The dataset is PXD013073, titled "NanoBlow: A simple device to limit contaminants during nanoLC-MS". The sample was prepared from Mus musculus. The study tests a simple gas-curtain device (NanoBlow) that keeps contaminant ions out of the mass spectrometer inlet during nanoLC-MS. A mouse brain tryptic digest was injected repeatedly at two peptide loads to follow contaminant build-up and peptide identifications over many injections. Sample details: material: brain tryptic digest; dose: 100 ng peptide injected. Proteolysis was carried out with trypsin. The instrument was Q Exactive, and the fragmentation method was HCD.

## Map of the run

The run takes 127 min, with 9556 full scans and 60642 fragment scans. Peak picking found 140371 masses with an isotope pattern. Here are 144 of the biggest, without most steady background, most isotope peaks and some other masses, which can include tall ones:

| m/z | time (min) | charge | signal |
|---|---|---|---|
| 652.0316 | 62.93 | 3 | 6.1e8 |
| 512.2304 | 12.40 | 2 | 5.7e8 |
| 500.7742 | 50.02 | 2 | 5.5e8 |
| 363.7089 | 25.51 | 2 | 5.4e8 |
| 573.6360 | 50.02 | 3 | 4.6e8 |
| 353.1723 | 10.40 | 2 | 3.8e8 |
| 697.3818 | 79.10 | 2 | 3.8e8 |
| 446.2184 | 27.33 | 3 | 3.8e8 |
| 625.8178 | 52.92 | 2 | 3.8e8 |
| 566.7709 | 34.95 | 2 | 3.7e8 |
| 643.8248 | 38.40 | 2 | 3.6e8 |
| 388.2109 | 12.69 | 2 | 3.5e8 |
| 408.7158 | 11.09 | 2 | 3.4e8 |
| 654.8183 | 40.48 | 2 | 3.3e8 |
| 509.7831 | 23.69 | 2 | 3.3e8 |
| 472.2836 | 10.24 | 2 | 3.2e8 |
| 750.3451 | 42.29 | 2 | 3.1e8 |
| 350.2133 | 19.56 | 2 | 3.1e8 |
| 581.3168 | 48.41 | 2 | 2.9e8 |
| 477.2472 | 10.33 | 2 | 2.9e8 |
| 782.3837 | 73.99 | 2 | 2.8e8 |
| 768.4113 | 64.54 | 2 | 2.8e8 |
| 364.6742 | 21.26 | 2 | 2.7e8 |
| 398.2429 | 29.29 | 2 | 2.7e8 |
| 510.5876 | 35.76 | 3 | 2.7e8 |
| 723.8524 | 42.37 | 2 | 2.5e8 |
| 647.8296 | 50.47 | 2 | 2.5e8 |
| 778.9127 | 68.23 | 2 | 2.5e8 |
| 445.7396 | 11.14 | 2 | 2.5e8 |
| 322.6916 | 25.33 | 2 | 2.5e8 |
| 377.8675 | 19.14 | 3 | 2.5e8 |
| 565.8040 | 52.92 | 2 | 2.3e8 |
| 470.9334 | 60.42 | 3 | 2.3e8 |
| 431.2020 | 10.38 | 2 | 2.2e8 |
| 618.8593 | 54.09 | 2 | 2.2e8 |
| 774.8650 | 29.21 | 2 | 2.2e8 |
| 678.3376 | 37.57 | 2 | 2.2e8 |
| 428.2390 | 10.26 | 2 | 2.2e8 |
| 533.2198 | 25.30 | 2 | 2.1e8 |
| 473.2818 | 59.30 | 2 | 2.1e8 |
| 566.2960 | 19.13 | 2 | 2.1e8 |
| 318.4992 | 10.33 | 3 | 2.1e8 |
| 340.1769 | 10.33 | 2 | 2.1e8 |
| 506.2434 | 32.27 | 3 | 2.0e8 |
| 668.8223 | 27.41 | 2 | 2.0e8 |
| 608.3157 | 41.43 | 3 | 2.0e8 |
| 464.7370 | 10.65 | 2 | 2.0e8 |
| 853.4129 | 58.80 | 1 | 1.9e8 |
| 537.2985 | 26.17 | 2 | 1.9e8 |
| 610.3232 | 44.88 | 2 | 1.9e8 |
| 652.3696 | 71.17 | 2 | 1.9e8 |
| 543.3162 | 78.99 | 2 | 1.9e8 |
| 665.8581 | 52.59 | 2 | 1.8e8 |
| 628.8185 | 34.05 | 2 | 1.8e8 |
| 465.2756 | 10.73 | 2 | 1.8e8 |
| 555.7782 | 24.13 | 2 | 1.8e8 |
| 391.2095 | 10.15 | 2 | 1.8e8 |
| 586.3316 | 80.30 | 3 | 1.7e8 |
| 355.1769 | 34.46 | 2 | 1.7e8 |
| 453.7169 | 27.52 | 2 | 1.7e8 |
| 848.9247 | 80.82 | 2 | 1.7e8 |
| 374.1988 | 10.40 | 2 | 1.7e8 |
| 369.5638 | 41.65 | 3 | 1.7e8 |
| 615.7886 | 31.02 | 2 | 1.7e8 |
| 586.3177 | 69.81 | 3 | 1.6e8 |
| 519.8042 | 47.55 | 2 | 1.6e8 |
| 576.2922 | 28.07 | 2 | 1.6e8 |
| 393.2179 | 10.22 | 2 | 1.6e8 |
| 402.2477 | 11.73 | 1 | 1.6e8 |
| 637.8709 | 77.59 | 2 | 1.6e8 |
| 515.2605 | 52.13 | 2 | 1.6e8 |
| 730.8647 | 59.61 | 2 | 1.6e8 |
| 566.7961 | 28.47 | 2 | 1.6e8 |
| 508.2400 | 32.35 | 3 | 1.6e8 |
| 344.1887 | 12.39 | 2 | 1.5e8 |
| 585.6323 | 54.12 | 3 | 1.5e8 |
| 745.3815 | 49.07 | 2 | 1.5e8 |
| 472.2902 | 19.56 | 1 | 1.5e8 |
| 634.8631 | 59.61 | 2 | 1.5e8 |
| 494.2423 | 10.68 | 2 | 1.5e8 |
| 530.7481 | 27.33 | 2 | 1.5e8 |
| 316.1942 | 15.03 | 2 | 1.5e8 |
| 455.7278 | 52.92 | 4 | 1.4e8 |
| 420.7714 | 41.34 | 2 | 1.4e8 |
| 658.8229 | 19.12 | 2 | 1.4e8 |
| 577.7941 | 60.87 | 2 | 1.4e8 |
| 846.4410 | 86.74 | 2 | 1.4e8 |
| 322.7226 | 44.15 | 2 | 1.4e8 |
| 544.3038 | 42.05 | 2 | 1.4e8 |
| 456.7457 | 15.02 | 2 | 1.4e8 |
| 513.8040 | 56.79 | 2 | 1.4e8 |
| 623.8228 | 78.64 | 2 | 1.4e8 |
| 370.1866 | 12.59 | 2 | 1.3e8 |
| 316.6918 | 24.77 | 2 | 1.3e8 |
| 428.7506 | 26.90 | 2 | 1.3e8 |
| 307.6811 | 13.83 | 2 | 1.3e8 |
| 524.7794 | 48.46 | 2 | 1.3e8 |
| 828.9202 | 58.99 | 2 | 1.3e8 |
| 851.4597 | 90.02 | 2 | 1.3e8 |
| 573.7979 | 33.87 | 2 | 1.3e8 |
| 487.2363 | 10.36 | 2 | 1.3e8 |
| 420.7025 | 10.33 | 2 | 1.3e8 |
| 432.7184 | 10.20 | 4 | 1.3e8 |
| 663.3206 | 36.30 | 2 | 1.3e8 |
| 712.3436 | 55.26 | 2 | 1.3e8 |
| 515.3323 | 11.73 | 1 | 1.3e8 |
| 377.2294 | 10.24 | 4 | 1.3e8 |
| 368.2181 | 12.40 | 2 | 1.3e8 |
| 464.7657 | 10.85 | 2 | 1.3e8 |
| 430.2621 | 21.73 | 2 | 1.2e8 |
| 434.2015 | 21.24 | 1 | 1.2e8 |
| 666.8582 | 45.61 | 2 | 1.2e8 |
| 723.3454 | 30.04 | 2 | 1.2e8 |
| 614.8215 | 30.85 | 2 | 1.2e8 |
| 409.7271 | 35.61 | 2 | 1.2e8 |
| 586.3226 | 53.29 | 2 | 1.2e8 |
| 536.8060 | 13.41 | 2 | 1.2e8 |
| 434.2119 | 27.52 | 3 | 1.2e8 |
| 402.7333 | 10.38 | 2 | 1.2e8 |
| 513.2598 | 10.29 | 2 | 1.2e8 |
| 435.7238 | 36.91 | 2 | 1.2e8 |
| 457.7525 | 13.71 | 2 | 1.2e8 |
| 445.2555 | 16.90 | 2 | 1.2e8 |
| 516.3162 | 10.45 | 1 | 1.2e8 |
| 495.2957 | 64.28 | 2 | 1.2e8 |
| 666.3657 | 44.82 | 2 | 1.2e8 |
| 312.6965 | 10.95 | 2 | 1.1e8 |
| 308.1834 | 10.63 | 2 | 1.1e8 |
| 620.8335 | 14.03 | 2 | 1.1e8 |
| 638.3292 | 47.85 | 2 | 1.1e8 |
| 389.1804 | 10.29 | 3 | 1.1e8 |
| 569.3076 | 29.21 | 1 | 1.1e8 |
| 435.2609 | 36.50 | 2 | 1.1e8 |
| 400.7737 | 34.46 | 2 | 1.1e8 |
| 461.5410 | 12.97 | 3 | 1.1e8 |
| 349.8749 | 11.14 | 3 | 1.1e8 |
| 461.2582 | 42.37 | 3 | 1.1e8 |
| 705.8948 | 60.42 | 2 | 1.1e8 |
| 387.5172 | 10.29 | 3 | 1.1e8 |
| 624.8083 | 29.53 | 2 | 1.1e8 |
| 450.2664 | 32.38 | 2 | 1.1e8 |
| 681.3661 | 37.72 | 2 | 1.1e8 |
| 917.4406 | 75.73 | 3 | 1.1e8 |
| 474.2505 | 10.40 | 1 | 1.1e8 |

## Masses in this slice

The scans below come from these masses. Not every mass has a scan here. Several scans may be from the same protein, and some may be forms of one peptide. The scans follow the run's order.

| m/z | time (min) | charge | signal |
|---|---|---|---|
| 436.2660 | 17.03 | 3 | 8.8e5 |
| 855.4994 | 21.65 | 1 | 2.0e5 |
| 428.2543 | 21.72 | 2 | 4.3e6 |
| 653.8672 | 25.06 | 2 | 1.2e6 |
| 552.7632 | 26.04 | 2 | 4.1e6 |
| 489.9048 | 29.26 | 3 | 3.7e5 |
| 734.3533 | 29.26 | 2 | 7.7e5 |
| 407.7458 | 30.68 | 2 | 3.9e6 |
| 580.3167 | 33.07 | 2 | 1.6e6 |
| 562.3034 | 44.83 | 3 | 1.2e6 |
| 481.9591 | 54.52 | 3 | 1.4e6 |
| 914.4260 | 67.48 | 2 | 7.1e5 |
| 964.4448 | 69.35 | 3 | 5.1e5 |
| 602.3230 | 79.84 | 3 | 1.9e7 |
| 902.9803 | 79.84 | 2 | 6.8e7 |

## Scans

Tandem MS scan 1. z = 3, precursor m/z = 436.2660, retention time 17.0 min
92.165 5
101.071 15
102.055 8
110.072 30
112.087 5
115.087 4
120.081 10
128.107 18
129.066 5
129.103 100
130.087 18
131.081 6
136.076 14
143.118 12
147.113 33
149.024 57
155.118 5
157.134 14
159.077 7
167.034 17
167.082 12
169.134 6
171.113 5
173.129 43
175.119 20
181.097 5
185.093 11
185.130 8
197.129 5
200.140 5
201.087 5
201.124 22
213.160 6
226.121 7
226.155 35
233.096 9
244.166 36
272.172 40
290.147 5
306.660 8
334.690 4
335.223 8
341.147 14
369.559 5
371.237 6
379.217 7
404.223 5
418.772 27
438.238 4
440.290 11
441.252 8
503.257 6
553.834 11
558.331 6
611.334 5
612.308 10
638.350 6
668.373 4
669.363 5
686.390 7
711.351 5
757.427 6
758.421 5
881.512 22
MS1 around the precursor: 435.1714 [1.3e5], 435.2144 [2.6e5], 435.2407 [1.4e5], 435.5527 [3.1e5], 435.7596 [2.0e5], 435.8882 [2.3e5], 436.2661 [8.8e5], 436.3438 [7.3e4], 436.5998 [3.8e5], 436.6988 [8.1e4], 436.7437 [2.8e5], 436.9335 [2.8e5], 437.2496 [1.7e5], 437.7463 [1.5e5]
Possible peptides:
1. VTPKPDTKPVPK, probability 0.99
Assigned peaks: [(129.103, "y1-H2O"), (130.087, "y1-NH3"), (147.113, "y1"), (173.129, "a2"), (201.124, "b2"), (226.155, "y2-H2O"), (244.166, "y2"), (335.223, "y6^2+"), (369.559, "y10^3+"), (438.238, "internal PKPD"), (440.290, "y4"), (553.834, "y10^2+"), (638.350, "b6"), (881.512, "y8")]

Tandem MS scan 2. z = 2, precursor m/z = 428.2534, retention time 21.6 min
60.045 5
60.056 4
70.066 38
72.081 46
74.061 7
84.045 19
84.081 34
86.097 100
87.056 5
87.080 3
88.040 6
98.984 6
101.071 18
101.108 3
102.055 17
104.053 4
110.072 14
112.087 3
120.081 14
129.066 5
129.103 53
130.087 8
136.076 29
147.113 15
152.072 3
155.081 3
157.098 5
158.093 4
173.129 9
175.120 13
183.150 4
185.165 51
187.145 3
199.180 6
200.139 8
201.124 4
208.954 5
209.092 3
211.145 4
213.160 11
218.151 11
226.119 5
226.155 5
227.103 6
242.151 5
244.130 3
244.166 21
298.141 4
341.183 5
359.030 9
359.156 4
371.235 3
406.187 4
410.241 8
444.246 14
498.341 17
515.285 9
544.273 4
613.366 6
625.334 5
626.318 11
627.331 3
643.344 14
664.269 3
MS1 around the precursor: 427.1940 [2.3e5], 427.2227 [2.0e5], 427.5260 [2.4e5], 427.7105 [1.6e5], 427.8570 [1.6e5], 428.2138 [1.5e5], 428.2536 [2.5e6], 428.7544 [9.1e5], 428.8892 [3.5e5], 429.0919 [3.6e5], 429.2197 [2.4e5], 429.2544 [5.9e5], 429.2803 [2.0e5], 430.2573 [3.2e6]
Possible peptides:
1. VIQAPEAK, probability 0.99
Assigned peaks: [(70.066, "imm P"), (72.081, "imm V"), (84.045, "imm E-H2O"), (84.081, "imm K-NH3"), (86.097, "imm L/I"), (101.071, "imm Q"), (101.108, "imm K"), (102.055, "imm E"), (129.103, "y1-H2O"), (130.087, "y1-NH3"), (147.113, "y1"), (185.165, "a2"), (200.139, "y2-H2O"), (201.124, "y2-NH3"), (209.092, "internal PE-H2O"), (213.160, "b2"), (218.151, "y2"), (227.103, "internal PE"), (242.151, "internal IQ"), (298.141, "internal APE"), (410.241, "internal IQAP"), (444.246, "y4"), (515.285, "y5"), (625.334, "y6-H2O"), (626.318, "y6-NH3"), (643.344, "y6")]

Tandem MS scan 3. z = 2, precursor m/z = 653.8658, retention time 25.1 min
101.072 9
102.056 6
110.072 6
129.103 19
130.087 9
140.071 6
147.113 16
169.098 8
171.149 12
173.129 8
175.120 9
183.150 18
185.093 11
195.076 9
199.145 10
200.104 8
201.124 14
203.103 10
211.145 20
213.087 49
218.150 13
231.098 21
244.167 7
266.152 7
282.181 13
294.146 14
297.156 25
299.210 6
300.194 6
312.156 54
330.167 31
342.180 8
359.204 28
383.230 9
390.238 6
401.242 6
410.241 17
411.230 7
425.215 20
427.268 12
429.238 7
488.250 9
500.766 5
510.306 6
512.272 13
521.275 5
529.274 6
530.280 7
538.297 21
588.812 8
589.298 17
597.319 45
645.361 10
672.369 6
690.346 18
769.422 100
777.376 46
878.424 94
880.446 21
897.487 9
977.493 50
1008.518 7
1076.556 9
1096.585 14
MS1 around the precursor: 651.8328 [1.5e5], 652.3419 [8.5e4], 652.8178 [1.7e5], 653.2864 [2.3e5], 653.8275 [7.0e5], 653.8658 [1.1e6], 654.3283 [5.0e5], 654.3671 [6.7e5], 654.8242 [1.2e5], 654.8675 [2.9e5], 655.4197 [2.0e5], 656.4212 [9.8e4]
Possible peptides:
1. LPAQQPGPQTAAK, probability 0.99
Assigned peaks: [(101.072, "imm Q"), (129.103, "y1-H2O"), (130.087, "y1-NH3"), (147.113, "y1"), (183.150, "a2"), (201.124, "y2-NH3"), (211.145, "b2"), (218.150, "y2"), (282.181, "b3"), (297.156, "internal PAQ"), (390.238, "y4"), (410.241, "b4"), (425.215, "internal PAQQ"), (510.306, "a5"), (521.275, "b5-NH3"), (538.297, "b5"), (588.812, "y12-NH3^2+"), (597.319, "y12^2+"), (672.369, "y7"), (769.422, "y8"), (880.446, "y9-NH3"), (897.487, "y9"), (1008.518, "y10-NH3"), (1096.585, "y11")]
Further peaks fit a co-eluting peptide: ETVVTSTTEPSR, 2+, precursor 653.82. Ions: y1 175.120, b2 231.098, b3 330.167, y3 359.204, b4 429.238, y4 488.250, b5 530.280, y5 589.298, y6 690.346, y7 777.376, y8 878.424, y9 977.493, y10 1076.556

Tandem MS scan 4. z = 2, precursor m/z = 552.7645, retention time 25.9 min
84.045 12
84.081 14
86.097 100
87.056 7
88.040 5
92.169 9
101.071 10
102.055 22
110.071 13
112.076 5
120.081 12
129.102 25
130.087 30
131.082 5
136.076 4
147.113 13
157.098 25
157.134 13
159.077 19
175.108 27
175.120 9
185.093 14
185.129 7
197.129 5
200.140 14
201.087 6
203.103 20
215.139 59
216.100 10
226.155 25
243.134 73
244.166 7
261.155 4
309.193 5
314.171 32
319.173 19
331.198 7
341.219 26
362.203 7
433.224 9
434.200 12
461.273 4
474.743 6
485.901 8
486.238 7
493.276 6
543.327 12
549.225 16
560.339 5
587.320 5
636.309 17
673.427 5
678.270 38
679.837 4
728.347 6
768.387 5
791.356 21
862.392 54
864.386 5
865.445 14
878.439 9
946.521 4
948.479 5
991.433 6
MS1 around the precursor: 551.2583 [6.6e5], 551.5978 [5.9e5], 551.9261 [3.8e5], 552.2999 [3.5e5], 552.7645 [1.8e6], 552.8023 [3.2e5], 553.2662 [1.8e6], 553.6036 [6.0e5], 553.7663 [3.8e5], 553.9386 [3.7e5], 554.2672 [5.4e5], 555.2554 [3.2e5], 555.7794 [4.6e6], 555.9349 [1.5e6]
Possible peptides:
1. LEAIEDDSGR, probability 0.99
Assigned peaks: [(84.045, "imm E-H2O"), (86.097, "imm L/I"), (88.040, "imm D"), (102.055, "imm E"), (157.134, "internal AI-CO"), (175.120, "y1"), (185.129, "internal AI"), (201.087, "internal EA"), (215.139, "a2"), (243.134, "b2"), (314.171, "b3"), (319.173, "y3"), (434.200, "y4"), (549.225, "y5"), (678.270, "y6"), (791.356, "y7"), (862.392, "y8"), (991.433, "y9")]

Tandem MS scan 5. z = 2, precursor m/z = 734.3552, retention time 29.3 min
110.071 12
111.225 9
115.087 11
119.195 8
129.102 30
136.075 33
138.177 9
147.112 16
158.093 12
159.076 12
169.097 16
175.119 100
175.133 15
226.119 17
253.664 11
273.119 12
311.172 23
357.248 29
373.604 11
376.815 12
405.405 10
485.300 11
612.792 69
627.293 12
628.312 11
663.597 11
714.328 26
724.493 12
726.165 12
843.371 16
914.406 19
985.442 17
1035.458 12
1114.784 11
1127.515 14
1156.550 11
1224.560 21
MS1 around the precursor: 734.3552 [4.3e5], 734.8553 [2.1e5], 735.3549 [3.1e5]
Possible peptides:
1. GSVPAAAAESPSMHR, probability 0.99
Assigned peaks: [(110.071, "imm H"), (158.093, "y1-NH3"), (169.097, "internal PA"), (175.119, "y1"), (226.119, "b3-H2O"), (612.792, "y12^2+"), (627.293, "y5"), (714.328, "y6"), (843.371, "y7"), (914.406, "y8"), (985.442, "y9"), (1127.515, "y11"), (1224.560, "y12")]

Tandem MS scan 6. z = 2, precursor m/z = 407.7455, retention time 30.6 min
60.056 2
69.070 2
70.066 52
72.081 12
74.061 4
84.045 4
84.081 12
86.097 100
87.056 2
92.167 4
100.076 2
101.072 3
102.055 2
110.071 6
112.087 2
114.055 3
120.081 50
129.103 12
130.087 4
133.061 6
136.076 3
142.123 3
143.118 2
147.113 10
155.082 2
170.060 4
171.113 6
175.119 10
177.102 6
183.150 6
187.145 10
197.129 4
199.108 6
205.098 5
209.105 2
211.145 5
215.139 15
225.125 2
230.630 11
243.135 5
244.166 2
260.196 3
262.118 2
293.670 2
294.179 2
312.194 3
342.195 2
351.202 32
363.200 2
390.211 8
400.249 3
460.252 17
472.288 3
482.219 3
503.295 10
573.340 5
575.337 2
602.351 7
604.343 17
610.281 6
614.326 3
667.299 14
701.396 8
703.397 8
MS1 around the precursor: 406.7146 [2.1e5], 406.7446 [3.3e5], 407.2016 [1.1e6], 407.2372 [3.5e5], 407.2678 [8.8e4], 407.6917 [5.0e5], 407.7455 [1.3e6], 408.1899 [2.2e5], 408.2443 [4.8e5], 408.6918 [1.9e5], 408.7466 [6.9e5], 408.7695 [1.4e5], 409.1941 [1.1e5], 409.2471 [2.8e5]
Possible peptides:
1. LPTISQR, probability 0.95
Assigned peaks: [(70.066, "imm P"), (74.061, "imm T"), (84.045, "imm Q-NH3"), (86.097, "imm L/I"), (101.072, "imm Q"), (112.087, "imm R-NH3"), (171.113, "internal PT-CO"), (175.119, "y1"), (183.150, "a2"), (187.145, "internal TI-CO"), (197.129, "internal TI-H2O"), (199.108, "internal PT"), (211.145, "b2"), (215.139, "internal TI"), (293.670, "y5-H2O^2+"), (294.179, "b3-H2O"), (312.194, "b3"), (342.195, "y6-H2O^2+"), (351.202, "y6^2+"), (390.211, "y3"), (503.295, "y4"), (604.343, "y5"), (701.396, "y6")]
Further peaks fit a co-eluting peptide: FGGAFC(+57.02)R, 2+, precursor 407.69. Ions: b2 205.098, b3 262.118, y3 482.219, y5 610.281, y6 667.299

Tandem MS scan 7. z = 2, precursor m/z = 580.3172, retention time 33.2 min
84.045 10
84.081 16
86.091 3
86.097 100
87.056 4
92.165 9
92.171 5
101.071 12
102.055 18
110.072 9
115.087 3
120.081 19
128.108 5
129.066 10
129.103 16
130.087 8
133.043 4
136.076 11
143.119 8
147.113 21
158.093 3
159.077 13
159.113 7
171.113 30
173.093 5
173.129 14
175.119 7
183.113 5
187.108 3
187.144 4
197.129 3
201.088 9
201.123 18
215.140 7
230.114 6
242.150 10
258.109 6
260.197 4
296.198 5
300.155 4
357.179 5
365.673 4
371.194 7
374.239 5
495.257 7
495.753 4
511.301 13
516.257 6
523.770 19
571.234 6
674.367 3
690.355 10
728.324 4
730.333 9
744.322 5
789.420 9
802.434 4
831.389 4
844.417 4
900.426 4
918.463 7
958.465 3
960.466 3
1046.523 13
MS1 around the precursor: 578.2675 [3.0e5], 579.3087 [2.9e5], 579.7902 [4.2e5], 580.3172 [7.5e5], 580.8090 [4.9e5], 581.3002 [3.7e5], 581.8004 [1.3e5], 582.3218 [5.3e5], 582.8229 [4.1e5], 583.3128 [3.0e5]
Possible peptides:
1. IGAEVYH(+15.99)NLK, probability 0.30
2. none of these, probability 0.70
Assigned peaks: [(84.045, "imm E-H2O"), (84.081, "imm K-NH3"), (86.097, "imm L/I"), (87.056, "imm N"), (101.071, "internal GA-CO"), (102.055, "imm E"), (110.072, "imm H"), (129.066, "internal GA"), (129.103, "y1-H2O"), (130.087, "y1-NH3"), (136.076, "imm Y"), (143.119, "a2"), (147.113, "y1"), (171.113, "b2"), (173.093, "internal AE-CO"), (201.088, "internal AE"), (242.150, "b3"), (258.109, "internal GAE"), (260.197, "y2"), (300.155, "internal AEV"), (357.179, "internal GAEV"), (371.194, "b4"), (374.239, "y3"), (495.257, "y8^2+"), (523.770, "y9^2+"), (690.355, "y5"), (789.420, "y6"), (900.426, "b8"), (918.463, "y7"), (1046.523, "y9")]

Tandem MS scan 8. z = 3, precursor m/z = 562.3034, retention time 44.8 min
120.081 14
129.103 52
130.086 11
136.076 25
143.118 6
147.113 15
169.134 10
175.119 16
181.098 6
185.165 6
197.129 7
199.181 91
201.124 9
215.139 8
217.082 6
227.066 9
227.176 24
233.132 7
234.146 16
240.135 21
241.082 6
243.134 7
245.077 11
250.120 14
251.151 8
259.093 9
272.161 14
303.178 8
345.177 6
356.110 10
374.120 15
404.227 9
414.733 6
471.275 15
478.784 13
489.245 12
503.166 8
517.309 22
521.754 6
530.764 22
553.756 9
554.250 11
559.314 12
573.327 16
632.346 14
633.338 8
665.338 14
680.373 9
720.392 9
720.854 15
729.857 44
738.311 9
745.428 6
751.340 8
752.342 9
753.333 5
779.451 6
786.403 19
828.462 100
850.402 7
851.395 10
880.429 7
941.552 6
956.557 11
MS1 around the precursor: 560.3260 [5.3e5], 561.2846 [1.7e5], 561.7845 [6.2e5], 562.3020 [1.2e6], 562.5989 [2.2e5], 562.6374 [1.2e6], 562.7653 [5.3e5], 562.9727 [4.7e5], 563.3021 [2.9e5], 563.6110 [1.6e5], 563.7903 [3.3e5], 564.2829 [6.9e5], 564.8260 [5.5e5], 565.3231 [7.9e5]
Possible peptides:
1. IIEDEEKPVDLTAGR, probability 0.99
Assigned peaks: [(169.134, "internal PV-CO"), (175.119, "y1"), (197.129, "internal PV"), (199.181, "a2"), (215.139, "internal LT"), (217.082, "internal ED-CO"), (227.066, "internal ED-H2O"), (227.176, "b2"), (241.082, "internal EE-H2O"), (243.134, "internal IE"), (245.077, "internal ED"), (259.093, "internal EE"), (303.178, "y3"), (356.110, "internal EDE-H2O"), (374.120, "internal EDE"), (404.227, "y4"), (414.733, "y8^2+"), (478.784, "y9^2+"), (503.166, "internal EDEE"), (517.309, "y5"), (632.346, "y6"), (665.338, "y12^2+"), (720.854, "y13-H2O^2+"), (729.857, "y13^2+"), (786.403, "y14^2+"), (828.462, "y8"), (956.557, "y9")]

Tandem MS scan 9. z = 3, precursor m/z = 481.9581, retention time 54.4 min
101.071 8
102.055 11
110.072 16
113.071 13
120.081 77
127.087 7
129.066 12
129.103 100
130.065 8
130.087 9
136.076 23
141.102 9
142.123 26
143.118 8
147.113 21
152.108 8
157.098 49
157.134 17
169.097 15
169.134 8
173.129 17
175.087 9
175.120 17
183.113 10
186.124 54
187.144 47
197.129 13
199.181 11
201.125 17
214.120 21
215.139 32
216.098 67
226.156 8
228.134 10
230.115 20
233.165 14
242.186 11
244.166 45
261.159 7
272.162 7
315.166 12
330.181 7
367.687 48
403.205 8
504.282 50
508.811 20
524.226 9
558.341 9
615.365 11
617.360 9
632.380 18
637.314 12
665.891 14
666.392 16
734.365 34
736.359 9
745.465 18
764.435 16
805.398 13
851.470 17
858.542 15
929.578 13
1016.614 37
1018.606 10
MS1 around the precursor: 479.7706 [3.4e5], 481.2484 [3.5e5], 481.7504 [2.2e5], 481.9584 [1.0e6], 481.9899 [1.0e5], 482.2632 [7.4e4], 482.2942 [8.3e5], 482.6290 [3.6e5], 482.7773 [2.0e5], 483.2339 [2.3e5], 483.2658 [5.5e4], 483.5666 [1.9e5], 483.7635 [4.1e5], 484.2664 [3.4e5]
Possible peptides:
1. ITNVSAIIKPYPK, probability 0.99
Assigned peaks: [(129.103, "y1-H2O"), (130.087, "y1-NH3"), (136.076, "imm Y"), (147.113, "y1"), (187.144, "a2"), (197.129, "b2-H2O"), (215.139, "b2"), (226.156, "y2-H2O"), (244.166, "y2"), (272.162, "internal SAI"), (315.166, "internal TNV"), (504.282, "y4"), (508.811, "y9^2+"), (558.341, "y10^2+"), (615.365, "y11^2+"), (632.380, "y5"), (665.891, "y12^2+"), (666.392, "y12^2+ iso1"), (745.465, "y6"), (858.542, "y7"), (929.578, "y8"), (1016.614, "y9")]

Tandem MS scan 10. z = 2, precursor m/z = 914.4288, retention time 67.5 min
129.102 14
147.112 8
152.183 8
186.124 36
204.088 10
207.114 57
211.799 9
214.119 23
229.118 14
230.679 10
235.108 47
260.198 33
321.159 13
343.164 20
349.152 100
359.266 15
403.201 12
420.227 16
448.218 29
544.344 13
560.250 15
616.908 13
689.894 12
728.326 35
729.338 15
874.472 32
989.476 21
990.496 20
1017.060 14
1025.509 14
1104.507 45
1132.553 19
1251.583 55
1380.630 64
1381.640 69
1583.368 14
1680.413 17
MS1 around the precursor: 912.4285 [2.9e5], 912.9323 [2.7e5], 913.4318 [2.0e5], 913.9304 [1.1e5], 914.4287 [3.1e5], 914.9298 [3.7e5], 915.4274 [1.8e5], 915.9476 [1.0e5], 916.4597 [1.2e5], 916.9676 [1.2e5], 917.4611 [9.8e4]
Possible peptides:
1. SFNVEFDDSQDNAVLK, probability 0.99
Assigned peaks: [(129.102, "y1-H2O"), (147.112, "y1"), (186.124, "internal NV-CO"), (207.114, "a2"), (214.119, "internal NV"), (229.118, "internal VE"), (235.108, "b2"), (260.198, "y2"), (321.159, "a3"), (343.164, "internal NVE"), (349.152, "b3"), (359.266, "y3"), (420.227, "a4"), (448.218, "b4"), (544.344, "y5"), (874.472, "y8"), (989.476, "y9"), (1104.507, "y10"), (1251.583, "y11"), (1380.630, "y12"), (1381.640, "y12 iso1")]

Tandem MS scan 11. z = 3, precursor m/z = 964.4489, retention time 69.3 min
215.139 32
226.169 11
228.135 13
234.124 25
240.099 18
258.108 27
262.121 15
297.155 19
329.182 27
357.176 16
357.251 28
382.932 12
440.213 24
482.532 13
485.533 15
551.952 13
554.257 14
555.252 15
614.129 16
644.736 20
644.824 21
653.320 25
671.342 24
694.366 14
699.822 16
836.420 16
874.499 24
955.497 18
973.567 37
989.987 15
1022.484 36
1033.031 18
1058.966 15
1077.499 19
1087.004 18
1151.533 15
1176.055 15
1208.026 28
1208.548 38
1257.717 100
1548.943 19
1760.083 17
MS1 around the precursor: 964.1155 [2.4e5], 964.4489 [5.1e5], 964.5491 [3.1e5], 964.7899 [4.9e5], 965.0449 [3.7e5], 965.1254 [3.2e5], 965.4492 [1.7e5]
Possible peptides:
1. TLNFNEEGDAEEAM(+15.99)VDN(+0.98)WRPAQPLK, probability 0.45
2. TLNFNEEGDAEEAM(+15.99)VDNWRPAQ(+0.98)PLK, probability 0.30
3. none of these, probability 0.25
Assigned peaks for the first candidate: [(215.139, "b2"), (297.155, "internal PAQ"), (329.182, "b3"), (357.251, "y3"), (836.420, "y14^2+"), (1022.484, "y18^2+"), (1087.004, "y19^2+"), (1151.533, "y20^2+"), (1208.548, "y21^2+")]

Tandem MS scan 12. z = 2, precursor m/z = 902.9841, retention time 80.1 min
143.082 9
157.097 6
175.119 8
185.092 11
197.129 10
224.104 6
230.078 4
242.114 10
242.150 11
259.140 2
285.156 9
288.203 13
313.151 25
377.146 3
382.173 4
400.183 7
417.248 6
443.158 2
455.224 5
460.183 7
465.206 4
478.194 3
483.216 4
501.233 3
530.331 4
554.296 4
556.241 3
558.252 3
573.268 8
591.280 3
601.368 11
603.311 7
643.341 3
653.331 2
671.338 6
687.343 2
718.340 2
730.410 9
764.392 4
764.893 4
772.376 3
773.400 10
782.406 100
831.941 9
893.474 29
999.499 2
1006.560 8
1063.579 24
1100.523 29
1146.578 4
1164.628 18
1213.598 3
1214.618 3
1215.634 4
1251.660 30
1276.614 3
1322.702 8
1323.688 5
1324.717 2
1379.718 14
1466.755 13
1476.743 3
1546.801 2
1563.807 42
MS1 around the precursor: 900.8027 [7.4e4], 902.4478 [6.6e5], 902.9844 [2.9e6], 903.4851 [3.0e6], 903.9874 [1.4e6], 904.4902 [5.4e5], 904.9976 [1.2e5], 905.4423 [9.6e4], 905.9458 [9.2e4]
Possible peptides:
1. AAVPSGASTGIYEALELR, probability 0.99
Assigned peaks: [(143.082, "b2"), (157.097, "internal PS-CO"), (175.119, "y1"), (185.092, "internal PS"), (197.129, "internal VP"), (224.104, "internal PSG-H2O"), (242.114, "internal PSG"), (242.150, "b3"), (288.203, "y2"), (313.151, "internal PSGA"), (400.183, "internal PSGAS"), (417.248, "y3"), (501.233, "internal PSGAST"), (530.331, "y4"), (554.296, "b7"), (601.368, "y5"), (730.410, "y6"), (773.400, "y15-H2O^2+"), (782.406, "y15^2+"), (831.941, "y16^2+"), (893.474, "y7"), (1006.560, "y8"), (1063.579, "y9"), (1164.628, "y10"), (1251.660, "y11"), (1322.702, "y12"), (1379.718, "y13"), (1466.755, "y14"), (1563.807, "y15")]

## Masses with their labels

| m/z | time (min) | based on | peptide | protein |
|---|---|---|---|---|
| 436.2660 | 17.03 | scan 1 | VTPKPDTKPVPK | Pclo |
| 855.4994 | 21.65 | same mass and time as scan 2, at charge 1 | VIQAPEAK | Ipo5 |
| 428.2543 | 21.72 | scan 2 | VIQAPEAK | Ipo5 |
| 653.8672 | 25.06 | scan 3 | LPAQQPGPQTAAK | Pclo |
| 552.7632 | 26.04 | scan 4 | LEAIEDDSGR | Usp14 |
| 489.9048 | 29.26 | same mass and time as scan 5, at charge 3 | GSVPAAAAESPSMHR | Pclo |
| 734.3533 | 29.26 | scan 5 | GSVPAAAAESPSMHR | Pclo |
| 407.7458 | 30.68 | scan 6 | LPTISQR | Tomm20 |
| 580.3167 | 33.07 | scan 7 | IGAEVYH(+15.99)NLK (only a guess) | Eno1, if the peptide is right |
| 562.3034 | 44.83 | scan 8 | IIEDEEKPVDLTAGR | Pclo |
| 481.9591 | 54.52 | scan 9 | ITNVSAIIKPYPK | Pi4ka |
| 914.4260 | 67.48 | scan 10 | SFNVEFDDSQDNAVLK | Ca2 |
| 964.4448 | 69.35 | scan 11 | TLNFNEEGDAEEAM(+15.99)VDN(+0.98)WRPAQPLK (only a guess) | Ca2, if the peptide is right |
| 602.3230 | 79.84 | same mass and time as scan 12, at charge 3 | AAVPSGASTGIYEALELR | Eno1 (or a close relative) |
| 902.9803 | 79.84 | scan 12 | AAVPSGASTGIYEALELR | Eno1 (or a close relative) |

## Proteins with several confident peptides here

- Scans 1, 3, 5 and 8: 4 peptides of Protein piccolo (Pclo, Q9QYX7). These scans cover residues 66-80, 355-367, 800-811 and 2851-2865 of its 5068 residues.